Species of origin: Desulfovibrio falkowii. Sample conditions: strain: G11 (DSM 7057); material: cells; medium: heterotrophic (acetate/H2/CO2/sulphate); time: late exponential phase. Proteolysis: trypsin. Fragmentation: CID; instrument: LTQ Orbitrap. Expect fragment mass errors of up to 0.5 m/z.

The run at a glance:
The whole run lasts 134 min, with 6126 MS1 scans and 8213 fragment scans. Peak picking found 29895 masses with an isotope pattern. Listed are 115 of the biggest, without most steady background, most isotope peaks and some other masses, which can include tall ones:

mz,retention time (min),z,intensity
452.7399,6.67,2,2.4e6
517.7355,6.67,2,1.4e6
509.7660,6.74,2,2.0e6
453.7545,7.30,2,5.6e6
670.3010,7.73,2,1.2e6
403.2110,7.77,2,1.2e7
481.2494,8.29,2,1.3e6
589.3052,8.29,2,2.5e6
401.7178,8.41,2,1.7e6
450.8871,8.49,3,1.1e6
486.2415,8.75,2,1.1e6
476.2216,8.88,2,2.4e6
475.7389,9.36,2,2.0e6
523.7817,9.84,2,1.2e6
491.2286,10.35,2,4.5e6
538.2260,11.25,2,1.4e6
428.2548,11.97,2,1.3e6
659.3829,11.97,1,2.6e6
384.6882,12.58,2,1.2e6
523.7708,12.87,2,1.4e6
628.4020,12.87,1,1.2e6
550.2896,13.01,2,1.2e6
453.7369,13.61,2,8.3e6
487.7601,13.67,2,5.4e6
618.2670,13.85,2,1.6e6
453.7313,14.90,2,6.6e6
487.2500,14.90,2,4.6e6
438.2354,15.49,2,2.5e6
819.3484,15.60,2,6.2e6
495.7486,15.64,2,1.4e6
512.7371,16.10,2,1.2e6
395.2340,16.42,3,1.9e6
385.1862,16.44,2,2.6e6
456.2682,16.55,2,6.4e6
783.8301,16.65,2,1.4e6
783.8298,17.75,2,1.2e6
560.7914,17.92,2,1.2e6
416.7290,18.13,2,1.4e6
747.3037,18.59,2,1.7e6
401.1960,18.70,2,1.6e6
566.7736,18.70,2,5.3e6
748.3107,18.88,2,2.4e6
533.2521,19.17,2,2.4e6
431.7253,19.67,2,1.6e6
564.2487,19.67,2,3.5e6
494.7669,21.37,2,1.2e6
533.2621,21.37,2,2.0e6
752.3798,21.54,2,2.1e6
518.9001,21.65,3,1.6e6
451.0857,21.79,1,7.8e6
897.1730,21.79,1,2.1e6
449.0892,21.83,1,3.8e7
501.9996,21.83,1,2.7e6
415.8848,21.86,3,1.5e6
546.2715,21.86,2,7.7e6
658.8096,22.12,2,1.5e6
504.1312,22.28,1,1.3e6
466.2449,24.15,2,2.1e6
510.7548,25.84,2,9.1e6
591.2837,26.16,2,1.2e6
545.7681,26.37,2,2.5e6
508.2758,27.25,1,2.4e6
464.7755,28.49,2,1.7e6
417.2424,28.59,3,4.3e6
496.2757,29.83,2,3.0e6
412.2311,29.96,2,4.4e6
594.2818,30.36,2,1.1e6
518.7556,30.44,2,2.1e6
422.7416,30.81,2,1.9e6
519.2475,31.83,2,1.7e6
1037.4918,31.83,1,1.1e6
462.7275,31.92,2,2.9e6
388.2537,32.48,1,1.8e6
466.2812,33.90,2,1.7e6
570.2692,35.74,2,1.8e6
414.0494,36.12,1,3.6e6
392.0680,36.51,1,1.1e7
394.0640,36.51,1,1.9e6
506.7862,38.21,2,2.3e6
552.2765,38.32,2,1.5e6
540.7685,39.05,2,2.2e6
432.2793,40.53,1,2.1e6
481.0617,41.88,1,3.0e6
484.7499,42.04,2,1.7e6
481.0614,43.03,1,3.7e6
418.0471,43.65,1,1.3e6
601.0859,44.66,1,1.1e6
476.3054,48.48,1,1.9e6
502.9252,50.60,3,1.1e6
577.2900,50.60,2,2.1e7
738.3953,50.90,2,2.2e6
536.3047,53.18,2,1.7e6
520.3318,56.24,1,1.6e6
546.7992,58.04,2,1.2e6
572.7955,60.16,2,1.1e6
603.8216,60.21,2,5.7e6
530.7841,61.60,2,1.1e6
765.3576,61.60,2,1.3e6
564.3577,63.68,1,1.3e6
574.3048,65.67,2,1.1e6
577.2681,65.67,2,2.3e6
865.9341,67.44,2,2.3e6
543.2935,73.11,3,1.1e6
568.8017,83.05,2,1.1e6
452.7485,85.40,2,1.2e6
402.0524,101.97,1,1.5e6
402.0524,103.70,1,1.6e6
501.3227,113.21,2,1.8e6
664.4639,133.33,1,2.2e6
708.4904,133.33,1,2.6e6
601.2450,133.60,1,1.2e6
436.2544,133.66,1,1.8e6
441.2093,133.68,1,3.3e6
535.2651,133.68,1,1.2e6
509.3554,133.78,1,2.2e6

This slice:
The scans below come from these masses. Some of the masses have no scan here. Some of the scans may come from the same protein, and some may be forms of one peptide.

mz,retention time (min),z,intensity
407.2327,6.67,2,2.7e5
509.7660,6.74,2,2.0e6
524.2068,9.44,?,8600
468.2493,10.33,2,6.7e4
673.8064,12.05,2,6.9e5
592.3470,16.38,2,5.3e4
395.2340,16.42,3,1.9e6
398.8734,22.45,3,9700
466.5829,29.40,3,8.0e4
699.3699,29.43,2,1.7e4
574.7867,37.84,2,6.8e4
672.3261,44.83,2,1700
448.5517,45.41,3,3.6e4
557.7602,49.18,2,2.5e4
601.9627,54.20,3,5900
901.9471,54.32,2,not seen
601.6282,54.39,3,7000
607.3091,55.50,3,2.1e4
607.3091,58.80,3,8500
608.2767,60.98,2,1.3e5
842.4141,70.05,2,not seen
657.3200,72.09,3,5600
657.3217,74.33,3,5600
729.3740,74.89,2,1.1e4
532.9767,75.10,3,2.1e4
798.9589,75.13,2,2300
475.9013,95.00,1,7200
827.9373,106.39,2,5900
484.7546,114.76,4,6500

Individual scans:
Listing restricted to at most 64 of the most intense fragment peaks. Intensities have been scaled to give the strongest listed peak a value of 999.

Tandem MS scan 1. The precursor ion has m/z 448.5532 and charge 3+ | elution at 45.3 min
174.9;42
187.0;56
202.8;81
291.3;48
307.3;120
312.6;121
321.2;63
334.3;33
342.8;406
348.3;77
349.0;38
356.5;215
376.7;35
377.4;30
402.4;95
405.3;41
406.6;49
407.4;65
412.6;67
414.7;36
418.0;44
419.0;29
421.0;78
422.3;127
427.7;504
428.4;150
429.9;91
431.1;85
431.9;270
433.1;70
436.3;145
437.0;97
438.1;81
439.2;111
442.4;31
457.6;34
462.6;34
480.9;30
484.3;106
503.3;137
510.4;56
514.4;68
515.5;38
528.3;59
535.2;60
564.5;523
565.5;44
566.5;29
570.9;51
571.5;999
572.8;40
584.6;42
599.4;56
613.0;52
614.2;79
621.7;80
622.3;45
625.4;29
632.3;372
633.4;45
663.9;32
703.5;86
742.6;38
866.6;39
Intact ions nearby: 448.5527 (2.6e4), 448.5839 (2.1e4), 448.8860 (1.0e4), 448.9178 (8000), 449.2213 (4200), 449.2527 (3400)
Candidate sequences:
1. TTC[+71.0371]TGVEMFRK (98%)
Ions assigned: 571.5 is y9^2; 484.3 is y8^2; 621.7 is y10^2; 535.2 is b5; 599.4 is b10^2; 405.3 is y6^2; 866.6 is y7

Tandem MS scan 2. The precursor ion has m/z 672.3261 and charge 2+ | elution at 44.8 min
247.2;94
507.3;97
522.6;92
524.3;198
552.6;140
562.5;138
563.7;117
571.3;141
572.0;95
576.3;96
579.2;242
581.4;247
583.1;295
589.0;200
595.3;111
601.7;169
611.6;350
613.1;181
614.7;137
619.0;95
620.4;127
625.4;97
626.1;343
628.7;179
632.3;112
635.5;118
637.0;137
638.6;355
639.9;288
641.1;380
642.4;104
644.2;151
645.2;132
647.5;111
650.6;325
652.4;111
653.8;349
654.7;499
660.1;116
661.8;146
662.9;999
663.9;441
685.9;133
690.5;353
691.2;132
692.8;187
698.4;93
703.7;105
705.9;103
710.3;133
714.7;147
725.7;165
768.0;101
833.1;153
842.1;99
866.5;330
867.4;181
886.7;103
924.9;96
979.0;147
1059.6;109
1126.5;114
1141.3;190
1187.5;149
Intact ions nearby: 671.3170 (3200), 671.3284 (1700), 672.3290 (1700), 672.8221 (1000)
Candidate sequences:
1. TTC[+71.0371]TGVEMFRK (90%)
Ions assigned: 662.9 is p-18^2; 866.5 is y7; 581.4 is y4; 867.4 is y7 13C; 571.3 is y9^2; 710.3 is y5

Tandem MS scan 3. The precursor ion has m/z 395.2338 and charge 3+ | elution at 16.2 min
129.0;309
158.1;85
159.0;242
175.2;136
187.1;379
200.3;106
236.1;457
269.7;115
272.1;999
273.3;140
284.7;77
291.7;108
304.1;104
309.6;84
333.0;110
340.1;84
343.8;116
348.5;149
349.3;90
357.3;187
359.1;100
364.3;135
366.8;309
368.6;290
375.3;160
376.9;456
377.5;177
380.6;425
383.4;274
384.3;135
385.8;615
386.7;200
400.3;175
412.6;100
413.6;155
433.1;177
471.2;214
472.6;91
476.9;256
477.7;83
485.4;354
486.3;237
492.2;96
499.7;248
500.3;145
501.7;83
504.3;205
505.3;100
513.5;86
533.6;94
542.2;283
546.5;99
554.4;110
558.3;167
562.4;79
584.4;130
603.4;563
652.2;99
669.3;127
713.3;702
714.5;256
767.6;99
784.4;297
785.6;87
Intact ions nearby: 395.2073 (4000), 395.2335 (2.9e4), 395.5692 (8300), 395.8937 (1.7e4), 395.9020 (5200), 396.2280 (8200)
Candidate sequences:
1. TLRVNEAKPR (99%)
Ions assigned: 272.1 is y2; 713.3 is b6; 236.1 is y4^2 or b4^2; 187.1 is a2; 485.4 is y8^2; 784.4 is b7; 714.5 is b6 13C; 471.2 is y4; 357.3 is b6^2; 400.3 is y3; 175.2 is y1; 785.6 is b7 13C

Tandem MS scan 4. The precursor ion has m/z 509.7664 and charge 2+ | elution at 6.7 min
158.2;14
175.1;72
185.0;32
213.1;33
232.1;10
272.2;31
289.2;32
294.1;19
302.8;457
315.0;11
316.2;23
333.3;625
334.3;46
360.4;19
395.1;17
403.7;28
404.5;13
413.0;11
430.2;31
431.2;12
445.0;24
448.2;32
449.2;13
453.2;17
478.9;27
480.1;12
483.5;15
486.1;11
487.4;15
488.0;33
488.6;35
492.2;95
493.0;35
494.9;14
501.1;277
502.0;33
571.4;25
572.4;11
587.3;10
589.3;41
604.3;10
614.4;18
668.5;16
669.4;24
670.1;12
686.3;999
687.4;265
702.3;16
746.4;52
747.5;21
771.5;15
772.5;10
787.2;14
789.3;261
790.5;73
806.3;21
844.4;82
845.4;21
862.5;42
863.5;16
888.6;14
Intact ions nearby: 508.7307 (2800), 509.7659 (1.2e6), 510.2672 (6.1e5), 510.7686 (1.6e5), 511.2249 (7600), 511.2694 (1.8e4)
Candidate sequences:
1. LVSDRDTGR (99%)
Ions assigned: 686.3 is b6; 333.3 is y3; 302.8 is y5^2; 687.4 is b6 13C; 789.3 is y7-17; 844.4 is b8; 175.1 is y1; 213.1 is b2; 448.2 is y4; 272.2 is a3; 430.2 is y4-18; 403.7 is y7^2; 571.4 is b5; 669.4 is b6-17; 316.2 is y3-17; 806.3 is y7; 845.4 is b8 13C; 449.2 is y4 13C; 572.4 is b5 13C

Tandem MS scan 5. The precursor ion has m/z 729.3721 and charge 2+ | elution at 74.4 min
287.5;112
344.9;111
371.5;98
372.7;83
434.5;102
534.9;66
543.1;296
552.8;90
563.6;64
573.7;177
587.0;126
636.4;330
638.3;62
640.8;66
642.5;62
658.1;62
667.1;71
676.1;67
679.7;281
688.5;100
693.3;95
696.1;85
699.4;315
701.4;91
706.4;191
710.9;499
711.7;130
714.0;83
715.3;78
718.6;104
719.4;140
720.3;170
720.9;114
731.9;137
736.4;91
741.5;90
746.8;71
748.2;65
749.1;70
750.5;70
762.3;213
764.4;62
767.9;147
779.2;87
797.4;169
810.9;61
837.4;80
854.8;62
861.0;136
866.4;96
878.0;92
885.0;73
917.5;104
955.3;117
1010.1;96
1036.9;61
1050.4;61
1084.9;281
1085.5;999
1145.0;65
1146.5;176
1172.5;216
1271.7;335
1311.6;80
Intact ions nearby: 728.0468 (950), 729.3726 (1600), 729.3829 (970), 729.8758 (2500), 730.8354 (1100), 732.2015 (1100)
Candidate sequences:
1. VSVSPADIDNEIAK (90%)
Ions assigned: 1085.5 is y10; 1271.7 is y12; 636.4 is y12^2; 1172.5 is y11; 720.3 is p-18^2; 587.0 is y11^2; 917.5 is y8; 866.4 is b9-18; 1311.6 is b13; 638.3 is b7-18

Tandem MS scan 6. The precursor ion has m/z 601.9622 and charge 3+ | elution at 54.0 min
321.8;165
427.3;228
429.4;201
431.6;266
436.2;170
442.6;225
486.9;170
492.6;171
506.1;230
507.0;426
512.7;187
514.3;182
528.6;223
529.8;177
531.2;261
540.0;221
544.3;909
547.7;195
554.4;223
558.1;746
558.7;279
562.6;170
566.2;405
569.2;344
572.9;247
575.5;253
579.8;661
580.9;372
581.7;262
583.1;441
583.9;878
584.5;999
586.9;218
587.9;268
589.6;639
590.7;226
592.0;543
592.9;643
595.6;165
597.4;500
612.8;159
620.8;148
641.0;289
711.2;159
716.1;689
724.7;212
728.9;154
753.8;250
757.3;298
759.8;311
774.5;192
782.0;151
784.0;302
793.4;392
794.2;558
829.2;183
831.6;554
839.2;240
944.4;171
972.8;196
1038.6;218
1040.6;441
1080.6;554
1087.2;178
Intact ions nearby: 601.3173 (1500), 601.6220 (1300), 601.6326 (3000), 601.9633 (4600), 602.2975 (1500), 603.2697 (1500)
Candidate sequences:
1. GSALKALESDDPNSAEAK at M+1 (99%)
Ions assigned: 544.3 is b11^2; 716.1 is y7; 592.9 is b12^2; 794.2 is y15^2; 793.4 is b16^2; 429.4 is b9^2; 1087.2 is b11; 486.9 is b10^2; 595.6 is p-18^3; 728.9 is b15^2 or y14-18^2

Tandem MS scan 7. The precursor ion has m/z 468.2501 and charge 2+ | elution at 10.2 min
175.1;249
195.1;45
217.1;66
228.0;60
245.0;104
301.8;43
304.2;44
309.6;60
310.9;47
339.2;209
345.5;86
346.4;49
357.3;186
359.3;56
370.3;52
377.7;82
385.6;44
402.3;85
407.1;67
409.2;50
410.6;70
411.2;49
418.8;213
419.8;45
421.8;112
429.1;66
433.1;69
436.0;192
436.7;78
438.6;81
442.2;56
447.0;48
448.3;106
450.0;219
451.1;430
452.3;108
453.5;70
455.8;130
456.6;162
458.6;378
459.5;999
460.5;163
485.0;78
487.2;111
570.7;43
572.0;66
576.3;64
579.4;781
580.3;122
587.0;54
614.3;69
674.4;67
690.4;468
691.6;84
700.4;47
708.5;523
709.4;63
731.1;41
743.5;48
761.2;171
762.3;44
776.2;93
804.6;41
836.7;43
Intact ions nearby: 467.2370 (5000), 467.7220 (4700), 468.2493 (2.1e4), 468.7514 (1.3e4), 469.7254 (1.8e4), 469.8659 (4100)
Candidate sequences:
1. [+42.0106]-GKEKFER (99%)
Ions assigned: 459.5 is p-18^2; 579.4 is y4; 708.5 is y5; 451.1 is y3; 175.1 is y1; 418.8 is y6^2; 339.2 is b3-18; 357.3 is b3; 761.2 is b6; 580.3 is y4 13C; 452.3 is y3 13C; 614.3 is b5-18; 709.4 is y5 13C; 743.5 is b6-18; 762.3 is b6 13C; 304.2 is y2

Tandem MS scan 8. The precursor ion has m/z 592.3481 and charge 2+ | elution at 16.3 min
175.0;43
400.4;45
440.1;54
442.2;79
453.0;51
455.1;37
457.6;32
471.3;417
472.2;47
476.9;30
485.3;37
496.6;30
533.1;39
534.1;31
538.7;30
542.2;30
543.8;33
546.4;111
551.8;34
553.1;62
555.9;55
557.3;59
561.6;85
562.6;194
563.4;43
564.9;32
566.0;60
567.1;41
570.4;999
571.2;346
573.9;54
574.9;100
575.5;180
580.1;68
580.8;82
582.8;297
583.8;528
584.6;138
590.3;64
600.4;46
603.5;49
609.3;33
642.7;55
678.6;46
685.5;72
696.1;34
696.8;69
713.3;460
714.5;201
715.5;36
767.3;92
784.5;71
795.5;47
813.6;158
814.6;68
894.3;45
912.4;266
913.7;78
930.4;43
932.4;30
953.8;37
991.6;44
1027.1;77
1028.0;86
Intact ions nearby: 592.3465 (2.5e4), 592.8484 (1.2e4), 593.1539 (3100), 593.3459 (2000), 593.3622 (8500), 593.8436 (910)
Same neutral mass as scan 3, in a different charge state and at about the same time. Recurring here: that scan's b6, b7, y1, y3 and y4.
Candidate sequences:
1. TLRVNEAKPR (99%)
Ions assigned: 583.8 is p-18^2; 713.3 is b6; 471.3 is y4; 912.4 is b8; 813.6 is y7; 767.3 is b7-17; 784.5 is b7; 814.6 is y7 13C; 472.2 is y4 13C; 795.5 is y7-18; 600.4 is y5; 400.4 is y3; 991.6 is b9-18; 175.0 is y1

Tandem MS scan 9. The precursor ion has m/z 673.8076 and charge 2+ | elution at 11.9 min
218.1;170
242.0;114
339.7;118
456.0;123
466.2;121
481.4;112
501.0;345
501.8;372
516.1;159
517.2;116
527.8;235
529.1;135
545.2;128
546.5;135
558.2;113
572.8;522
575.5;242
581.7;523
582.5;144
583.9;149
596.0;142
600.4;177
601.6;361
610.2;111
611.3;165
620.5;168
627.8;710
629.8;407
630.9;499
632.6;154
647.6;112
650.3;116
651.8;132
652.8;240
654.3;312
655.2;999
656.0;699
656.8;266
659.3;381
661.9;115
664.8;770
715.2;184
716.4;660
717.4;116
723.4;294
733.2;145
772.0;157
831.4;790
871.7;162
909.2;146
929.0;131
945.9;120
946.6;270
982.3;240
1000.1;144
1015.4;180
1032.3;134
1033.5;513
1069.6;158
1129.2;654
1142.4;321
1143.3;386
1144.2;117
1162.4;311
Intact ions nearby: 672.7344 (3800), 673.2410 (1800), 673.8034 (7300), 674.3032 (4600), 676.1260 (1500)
Candidate sequences:
1. ALESDDPNSAEAK (99%)
Ions assigned: 831.4 is y8; 664.8 is p-18^2; 716.4 is y7; 1129.2 is b11; 581.7 is y11^2; 1033.5 is y10; 1162.4 is y11; 946.6 is y9; 982.3 is b10-18; 1015.4 is y10-18; 218.1 is y2; 516.1 is b5; 717.4 is y7 13C

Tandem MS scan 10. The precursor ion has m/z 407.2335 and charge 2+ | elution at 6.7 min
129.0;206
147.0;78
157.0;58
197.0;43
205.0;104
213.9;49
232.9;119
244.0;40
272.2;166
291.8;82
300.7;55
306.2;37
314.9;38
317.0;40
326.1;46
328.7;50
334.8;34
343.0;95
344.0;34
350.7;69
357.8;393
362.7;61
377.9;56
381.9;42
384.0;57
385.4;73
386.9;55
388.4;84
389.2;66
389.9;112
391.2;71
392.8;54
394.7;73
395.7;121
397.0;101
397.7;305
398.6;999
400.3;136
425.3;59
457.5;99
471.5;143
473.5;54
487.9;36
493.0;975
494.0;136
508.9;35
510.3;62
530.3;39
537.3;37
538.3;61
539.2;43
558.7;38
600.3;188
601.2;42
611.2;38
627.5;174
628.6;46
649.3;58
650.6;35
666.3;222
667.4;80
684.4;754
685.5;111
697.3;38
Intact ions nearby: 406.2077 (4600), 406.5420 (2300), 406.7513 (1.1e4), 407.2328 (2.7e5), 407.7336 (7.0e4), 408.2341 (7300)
Relative to scan 3, this peptide measures about 370.23 Da lighter. The peaks in common include that scan's y2, y3 and y4. Shifted by that mass: that scan's b6 to 343.0 (b3 here).
Candidate sequences:
1. VNEAKPR (80%)
Ions assigned: 398.6 is p-18^2; 357.8 is y6^2; 600.3 is y5; 272.2 is y2; 471.5 is y4; 400.3 is y3; 343.0 is b3; 291.8 is y5-18^2; 326.1 is b3-17; 197.0 is b2-17; 601.2 is y5 13C

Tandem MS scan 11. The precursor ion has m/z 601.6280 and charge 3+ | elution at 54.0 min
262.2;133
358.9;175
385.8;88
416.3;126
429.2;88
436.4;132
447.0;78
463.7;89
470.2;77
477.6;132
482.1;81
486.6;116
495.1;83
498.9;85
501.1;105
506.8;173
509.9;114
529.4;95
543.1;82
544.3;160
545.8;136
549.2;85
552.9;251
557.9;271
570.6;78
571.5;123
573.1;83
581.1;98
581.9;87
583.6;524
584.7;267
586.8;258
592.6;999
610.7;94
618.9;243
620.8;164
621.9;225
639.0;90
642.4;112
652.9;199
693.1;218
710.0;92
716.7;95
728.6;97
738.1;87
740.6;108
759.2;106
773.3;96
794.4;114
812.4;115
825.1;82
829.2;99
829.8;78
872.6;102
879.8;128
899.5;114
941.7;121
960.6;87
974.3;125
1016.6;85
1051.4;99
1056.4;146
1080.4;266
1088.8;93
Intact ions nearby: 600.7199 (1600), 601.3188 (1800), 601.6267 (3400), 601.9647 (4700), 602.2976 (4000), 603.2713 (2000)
Candidate sequences:
1. GSALKALESDDPNSAEAK (99%)
Ions assigned: 592.6 is b12^2; 583.6 is b12-18^2; 358.9 is y7^2; 544.3 is b11^2; 794.4 is y15^2; 829.2 is b17^2; 385.8 is b8^2; 429.2 is b9^2 or a5; 738.1 is y14^2; 829.8 is y16^2

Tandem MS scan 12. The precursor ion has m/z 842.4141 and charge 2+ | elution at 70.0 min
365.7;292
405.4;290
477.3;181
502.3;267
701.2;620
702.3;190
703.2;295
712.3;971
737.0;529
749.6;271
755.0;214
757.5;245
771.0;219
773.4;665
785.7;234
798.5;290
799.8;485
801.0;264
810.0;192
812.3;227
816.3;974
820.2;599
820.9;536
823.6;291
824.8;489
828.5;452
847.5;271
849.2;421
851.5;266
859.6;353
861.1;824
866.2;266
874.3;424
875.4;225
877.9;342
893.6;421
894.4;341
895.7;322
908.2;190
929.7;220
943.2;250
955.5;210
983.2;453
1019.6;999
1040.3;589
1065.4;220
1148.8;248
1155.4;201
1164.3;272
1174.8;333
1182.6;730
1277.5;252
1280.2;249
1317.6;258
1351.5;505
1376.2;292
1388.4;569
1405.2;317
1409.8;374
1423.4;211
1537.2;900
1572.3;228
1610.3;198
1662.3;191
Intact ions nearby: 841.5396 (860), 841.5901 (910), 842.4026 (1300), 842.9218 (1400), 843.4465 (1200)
Candidate sequences:
1. FISYDEIDKAPEEK (90%)
Ions assigned: 816.3 is y7; 712.3 is y12^2; 1182.6 is b10; 701.2 is y6; 983.2 is b8; 1164.3 is b10-18; 502.3 is y4; 755.0 is b6; 1423.4 is y12; 702.3 is y6 13C

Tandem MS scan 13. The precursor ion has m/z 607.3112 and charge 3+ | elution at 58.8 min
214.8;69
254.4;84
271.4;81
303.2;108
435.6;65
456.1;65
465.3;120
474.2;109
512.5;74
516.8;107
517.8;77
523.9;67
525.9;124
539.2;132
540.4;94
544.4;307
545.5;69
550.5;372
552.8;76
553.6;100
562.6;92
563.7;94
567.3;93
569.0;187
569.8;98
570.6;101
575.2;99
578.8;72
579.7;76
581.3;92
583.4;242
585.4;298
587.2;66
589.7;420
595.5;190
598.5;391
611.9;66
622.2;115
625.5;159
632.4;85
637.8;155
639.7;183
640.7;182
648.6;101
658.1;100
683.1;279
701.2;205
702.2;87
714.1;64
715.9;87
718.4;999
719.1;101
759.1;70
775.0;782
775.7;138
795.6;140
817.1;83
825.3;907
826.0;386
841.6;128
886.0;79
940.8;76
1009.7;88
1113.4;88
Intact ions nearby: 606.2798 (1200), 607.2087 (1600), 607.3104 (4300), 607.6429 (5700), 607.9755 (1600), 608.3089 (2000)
Candidate sequences:
1. GITIATSHVEYETDKR (99%)
Ions assigned: 718.4 is y12^2; 825.3 is y14^2; 775.0 is y13^2; 550.5 is y14^3; 683.1 is y11^2; 303.2 is y2; 632.4 is y10^2; 579.7 is y9-18^2; 587.2 is b11^2; 456.1 is b5

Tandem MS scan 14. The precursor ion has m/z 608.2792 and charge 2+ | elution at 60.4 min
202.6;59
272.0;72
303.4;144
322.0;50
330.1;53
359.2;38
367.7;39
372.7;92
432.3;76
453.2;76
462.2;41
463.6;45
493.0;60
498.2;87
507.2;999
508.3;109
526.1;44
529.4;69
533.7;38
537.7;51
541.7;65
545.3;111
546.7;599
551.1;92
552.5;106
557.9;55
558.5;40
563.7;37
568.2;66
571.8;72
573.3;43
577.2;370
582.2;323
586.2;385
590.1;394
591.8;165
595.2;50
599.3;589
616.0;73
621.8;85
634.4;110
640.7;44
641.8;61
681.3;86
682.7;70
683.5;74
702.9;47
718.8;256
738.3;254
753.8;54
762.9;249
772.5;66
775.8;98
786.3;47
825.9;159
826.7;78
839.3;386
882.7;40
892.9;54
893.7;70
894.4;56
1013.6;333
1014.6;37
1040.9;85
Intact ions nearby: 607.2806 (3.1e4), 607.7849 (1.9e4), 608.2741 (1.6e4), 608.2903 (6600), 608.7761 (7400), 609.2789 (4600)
Relative to scan 2, this peptide measures about 128.09 Da lighter. Shifted by that mass, divided by the ion's charge: that scan's y4 to 453.2 (y3 here), y5 to 582.2 (y4 here), y7 to 738.3 (y6 here), y9^2 to 507.2 (y8^2 here).
Candidate sequences:
1. TTC[+71.0371]TGVEMFR (99%)
Ions assigned: 507.2 is y8^2; 599.3 is p-18^2; 839.3 is y7; 1013.6 is y8; 582.2 is y4; 738.3 is y6; 634.4 is b6; 498.2 is y8-18^2; 681.3 is y5; 453.2 is y3; 894.4 is b8; 322.0 is y2; 359.2 is b3-18; 1014.6 is y8 13C

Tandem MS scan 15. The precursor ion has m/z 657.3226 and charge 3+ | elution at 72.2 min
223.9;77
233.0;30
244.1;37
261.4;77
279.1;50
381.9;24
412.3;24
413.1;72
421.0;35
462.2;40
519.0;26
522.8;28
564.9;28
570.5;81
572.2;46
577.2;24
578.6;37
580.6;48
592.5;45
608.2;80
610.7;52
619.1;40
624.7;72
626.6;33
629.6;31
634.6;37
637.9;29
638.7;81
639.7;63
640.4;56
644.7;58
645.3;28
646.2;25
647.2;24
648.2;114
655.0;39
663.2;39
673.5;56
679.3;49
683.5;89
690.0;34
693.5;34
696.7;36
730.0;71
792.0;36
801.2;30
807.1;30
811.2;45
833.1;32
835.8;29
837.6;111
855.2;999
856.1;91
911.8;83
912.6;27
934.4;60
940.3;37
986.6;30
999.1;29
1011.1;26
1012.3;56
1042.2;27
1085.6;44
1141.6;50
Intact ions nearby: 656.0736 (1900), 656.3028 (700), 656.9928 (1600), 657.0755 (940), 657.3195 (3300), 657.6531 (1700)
Candidate sequences:
1. FISYDEIDKAPEEKER at M+1 (99%)
Ions assigned: 855.2 is y14^2; 911.8 is y15^2; 570.5 is y14^3; 730.0 is y12^2; 640.4 is b11^2; 986.6 is y8

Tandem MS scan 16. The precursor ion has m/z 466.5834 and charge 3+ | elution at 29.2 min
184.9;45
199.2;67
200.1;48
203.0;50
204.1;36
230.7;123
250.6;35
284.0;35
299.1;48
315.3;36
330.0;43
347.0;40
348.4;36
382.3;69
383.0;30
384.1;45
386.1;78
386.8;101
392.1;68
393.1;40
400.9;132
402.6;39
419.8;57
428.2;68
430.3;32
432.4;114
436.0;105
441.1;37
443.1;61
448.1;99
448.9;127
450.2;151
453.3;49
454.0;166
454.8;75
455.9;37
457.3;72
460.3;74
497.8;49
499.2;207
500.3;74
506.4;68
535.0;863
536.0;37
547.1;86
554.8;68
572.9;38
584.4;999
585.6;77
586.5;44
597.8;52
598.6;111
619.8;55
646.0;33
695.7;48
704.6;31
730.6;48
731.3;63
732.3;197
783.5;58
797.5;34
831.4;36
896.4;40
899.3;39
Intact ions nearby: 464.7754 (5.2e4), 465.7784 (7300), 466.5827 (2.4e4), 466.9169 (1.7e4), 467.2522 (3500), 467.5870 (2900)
Candidate sequences:
1. DDVERGQVLAAPK (99%)
Ions assigned: 584.4 is y11^2; 535.0 is y10^2; 499.2 is y5; 450.2 is b8^2; 400.9 is b7^2; 386.1 is y4; 500.3 is y5 13C; 783.5 is y8; 203.0 is a2; 330.0 is b3; 899.3 is b8

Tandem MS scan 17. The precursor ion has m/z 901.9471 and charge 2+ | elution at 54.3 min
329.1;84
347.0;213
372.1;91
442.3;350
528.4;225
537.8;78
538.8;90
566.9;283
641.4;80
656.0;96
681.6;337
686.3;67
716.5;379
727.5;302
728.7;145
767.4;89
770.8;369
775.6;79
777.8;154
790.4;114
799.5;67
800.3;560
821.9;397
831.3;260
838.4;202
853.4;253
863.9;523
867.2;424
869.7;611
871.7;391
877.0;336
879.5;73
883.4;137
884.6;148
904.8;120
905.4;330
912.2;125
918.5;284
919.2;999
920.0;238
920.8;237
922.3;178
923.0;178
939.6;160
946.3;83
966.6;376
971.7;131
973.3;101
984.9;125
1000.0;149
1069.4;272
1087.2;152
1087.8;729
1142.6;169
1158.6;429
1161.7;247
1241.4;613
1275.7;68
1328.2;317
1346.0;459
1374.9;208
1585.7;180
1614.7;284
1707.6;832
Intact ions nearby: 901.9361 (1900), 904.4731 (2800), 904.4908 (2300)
Candidate sequences:
1. GSALKALESDDPNSAEAK (90%)
Ions assigned: 1087.8 is b11; 716.5 is y7; 770.8 is b8; 528.4 is b6; 1275.7 is y12

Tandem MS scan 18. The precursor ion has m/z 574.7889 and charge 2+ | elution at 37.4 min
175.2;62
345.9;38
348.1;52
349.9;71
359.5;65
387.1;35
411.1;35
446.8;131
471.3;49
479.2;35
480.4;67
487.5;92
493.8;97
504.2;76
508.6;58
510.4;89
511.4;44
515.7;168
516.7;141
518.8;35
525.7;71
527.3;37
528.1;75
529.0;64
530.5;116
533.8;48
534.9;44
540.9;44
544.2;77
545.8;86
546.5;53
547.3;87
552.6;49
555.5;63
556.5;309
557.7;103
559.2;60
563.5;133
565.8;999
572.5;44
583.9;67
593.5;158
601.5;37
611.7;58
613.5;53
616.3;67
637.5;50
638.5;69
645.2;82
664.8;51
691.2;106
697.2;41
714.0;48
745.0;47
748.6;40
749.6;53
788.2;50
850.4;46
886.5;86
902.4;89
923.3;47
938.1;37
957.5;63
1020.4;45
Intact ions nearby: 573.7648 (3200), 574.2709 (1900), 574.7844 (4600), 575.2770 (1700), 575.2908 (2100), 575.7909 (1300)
Candidate sequences:
1. QQFEEQLAR (99%)
Ions assigned: 565.8 is p-18^2; 446.8 is y7^2; 487.5 is y4; 886.5 is b7-17; 645.2 is b5-17; 616.3 is y5; 957.5 is b8-17; 175.2 is y1; 1020.4 is y8; 387.1 is b3-17

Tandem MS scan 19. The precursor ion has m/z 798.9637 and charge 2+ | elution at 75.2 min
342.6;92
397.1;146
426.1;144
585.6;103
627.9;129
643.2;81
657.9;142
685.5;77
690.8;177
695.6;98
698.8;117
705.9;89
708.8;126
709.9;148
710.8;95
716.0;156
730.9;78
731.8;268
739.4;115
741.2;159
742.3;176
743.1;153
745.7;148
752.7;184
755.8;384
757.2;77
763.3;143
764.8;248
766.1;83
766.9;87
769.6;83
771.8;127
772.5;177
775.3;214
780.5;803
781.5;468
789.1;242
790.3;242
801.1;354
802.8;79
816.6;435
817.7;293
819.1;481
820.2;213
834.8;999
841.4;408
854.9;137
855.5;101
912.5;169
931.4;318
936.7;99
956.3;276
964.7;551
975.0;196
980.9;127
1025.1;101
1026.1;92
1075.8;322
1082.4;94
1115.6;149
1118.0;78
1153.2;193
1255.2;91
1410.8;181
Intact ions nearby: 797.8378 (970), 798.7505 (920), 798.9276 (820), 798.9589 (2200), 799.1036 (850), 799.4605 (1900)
Candidate sequences:
1. VGEEVEIVGIKPTVK (90%)
Ions assigned: 841.4 is y8; 742.3 is y7; 912.5 is b9; 397.1 is b4-18; 855.5 is b8; 936.7 is y9-18; 643.2 is b6; 685.5 is y6

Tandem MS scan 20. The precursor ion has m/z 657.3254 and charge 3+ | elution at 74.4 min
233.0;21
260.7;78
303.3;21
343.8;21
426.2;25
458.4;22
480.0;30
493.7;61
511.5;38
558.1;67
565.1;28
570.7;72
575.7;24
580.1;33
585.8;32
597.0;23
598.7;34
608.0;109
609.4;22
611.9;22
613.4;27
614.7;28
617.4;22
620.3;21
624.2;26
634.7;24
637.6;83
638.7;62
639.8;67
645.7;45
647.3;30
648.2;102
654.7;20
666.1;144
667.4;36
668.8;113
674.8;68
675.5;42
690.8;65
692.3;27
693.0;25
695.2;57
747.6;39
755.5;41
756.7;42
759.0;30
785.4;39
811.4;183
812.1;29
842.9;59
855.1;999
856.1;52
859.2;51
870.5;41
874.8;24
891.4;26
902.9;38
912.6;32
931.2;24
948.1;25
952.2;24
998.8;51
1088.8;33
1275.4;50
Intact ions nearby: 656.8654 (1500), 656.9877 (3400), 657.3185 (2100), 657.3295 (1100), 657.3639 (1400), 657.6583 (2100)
Candidate sequences:
1. FISYDEIDKAPEEKER at M+1 (45%)
Ions assigned: 855.1 is y14^2; 811.4 is y13^2; 608.0 is y10^2; 755.5 is b6; 511.5 is b4

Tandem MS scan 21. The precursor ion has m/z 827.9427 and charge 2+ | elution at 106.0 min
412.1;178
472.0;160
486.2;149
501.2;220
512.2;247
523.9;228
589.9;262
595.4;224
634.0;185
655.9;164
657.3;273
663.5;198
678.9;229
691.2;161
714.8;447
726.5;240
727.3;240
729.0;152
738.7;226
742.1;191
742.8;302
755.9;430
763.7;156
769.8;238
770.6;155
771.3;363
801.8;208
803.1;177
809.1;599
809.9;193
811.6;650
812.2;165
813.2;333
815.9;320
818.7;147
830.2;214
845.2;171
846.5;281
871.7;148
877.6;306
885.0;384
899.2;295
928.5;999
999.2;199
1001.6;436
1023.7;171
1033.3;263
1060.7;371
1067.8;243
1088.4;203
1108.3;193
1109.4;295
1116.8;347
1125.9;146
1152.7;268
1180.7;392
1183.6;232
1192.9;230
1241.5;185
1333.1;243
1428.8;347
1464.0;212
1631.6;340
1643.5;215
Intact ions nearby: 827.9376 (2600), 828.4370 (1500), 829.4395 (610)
Candidate sequences:
1. LLDQGEAGDNIGALLR (99%)
Ions assigned: 928.5 is y9; 714.8 is y14^2; 771.3 is y15^2; 1428.8 is y14; 1109.4 is b11-17; 899.2 is b9; 657.3 is y13^2; 512.2 is y5-17; 727.3 is b7; 1183.6 is b12; 871.7 is y8

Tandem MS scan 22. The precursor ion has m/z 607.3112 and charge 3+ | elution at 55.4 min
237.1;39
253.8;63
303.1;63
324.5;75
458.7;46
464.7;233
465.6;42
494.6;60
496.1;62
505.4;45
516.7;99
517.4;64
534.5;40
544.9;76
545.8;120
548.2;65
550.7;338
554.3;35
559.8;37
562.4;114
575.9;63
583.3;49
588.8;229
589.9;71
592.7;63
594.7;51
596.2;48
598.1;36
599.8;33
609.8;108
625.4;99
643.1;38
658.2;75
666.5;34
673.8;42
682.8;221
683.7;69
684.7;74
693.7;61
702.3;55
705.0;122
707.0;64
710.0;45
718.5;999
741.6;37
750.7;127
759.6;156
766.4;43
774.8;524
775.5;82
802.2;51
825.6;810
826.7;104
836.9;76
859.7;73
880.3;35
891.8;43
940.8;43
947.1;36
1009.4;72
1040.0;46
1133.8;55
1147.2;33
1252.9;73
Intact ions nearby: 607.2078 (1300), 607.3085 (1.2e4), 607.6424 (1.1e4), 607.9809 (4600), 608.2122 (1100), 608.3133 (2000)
Same precursor as scan 13, but 3 min earlier. Shared peaks include scan 13's y2, y11^2, y12^2, y13^2, y14^2 and y14^3.
Candidate sequences:
1. GITIATSHVEYETDKR (99%)
Ions assigned: 718.5 is y12^2; 825.6 is y14^2; 774.8 is y13^2; 550.7 is y14^3; 588.8 is y9^2; 682.8 is y11^2; 759.6 is b14^2; 750.7 is b14-18^2; 1009.4 is b10; 303.1 is y2; 505.4 is b10^2

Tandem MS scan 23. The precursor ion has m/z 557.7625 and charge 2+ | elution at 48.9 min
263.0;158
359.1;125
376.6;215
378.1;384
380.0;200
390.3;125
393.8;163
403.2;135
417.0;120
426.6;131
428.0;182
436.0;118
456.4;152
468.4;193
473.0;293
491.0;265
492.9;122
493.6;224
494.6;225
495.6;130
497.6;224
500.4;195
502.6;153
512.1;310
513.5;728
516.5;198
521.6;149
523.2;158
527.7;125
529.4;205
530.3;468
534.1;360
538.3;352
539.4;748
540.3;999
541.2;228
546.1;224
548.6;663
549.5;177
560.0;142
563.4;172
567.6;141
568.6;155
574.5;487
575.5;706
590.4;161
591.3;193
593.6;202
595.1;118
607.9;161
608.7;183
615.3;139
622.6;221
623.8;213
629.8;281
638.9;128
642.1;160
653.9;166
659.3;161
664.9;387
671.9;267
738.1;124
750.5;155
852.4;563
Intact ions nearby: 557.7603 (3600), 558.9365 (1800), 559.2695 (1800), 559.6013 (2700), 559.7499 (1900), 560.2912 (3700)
Candidate sequences:
1. FDDYTGQLR (90%)
Ions assigned: 548.6 is p-18^2; 852.4 is y7; 574.5 is y5; 378.1 is b3; 642.1 is b5; 263.0 is b2; 523.2 is b4-18

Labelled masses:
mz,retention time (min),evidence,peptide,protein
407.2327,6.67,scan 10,VNEAKPR (uncertain),"RNA-binding protein (A0ABQ0E4P3), if the peptide is right"
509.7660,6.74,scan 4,LVSDRDTGR,RNA-binding protein (A0ABQ0E4P3)
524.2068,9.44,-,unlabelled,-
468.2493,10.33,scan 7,[+42.0106]-GKEKFER,tuf
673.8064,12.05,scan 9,ALESDDPNSAEAK,tuf
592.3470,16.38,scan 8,TLRVNEAKPR,RNA-binding protein (A0ABQ0E4P3)
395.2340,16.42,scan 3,TLRVNEAKPR,RNA-binding protein (A0ABQ0E4P3)
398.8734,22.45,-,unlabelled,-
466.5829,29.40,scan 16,DDVERGQVLAAPK,tuf
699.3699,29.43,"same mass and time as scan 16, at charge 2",DDVERGQVLAAPK,tuf
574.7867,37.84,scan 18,QQFEEQLAR,SurA N-terminal domain-containing protein (A0ABQ0E999)
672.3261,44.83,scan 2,TTC[+71.0371]TGVEMFRK,tuf
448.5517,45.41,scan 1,TTC[+71.0371]TGVEMFRK,tuf
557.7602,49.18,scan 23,FDDYTGQLR,SurA N-terminal domain-containing protein (A0ABQ0E999)
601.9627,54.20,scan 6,GSALKALESDDPNSAEAK at M+1,tuf
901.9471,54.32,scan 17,GSALKALESDDPNSAEAK,tuf
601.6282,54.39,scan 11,GSALKALESDDPNSAEAK,tuf
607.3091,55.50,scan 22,GITIATSHVEYETDKR,tuf
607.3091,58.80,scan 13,GITIATSHVEYETDKR,tuf
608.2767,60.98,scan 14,TTC[+71.0371]TGVEMFR,tuf
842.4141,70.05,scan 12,FISYDEIDKAPEEK,tuf
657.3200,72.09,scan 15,FISYDEIDKAPEEKER at M+1,tuf
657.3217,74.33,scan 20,FISYDEIDKAPEEKER at M+1 (only a guess),"tuf, if the peptide is right"
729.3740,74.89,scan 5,VSVSPADIDNEIAK,SurA N-terminal domain-containing protein (A0ABQ0E999)
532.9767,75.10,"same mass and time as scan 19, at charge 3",VGEEVEIVGIKPTVK,tuf
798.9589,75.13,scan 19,VGEEVEIVGIKPTVK,tuf
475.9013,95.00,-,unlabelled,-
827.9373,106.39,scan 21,LLDQGEAGDNIGALLR,tuf
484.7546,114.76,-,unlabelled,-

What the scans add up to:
- Scans 1, 2, 6, 7, 9, 11, 12, 13, 14, 15, 16, 17, 19, 21 and 22: 11 peptides of Elongation factor Tu (tuf, A0ABQ0E6E8). These scans cover residues 2-8, 44-75, 173-190, 242-283 and 288-300 of its 397 residues. Scan 20 may belong here too.
- Scans 3, 4 and 8: 2 peptides of RNA-binding protein (Defa_01700, A0ABQ0E4P3). These scans cover residues 34-42 and 72-81 of its 88 residues. Scan 10 may belong here too.
- Scans 5, 18 and 23: 3 peptides of SurA N-terminal domain-containing protein (Defa_16230, A0ABQ0E999). These scans cover residues 85-98, 108-116 and 288-296 of its 305 residues.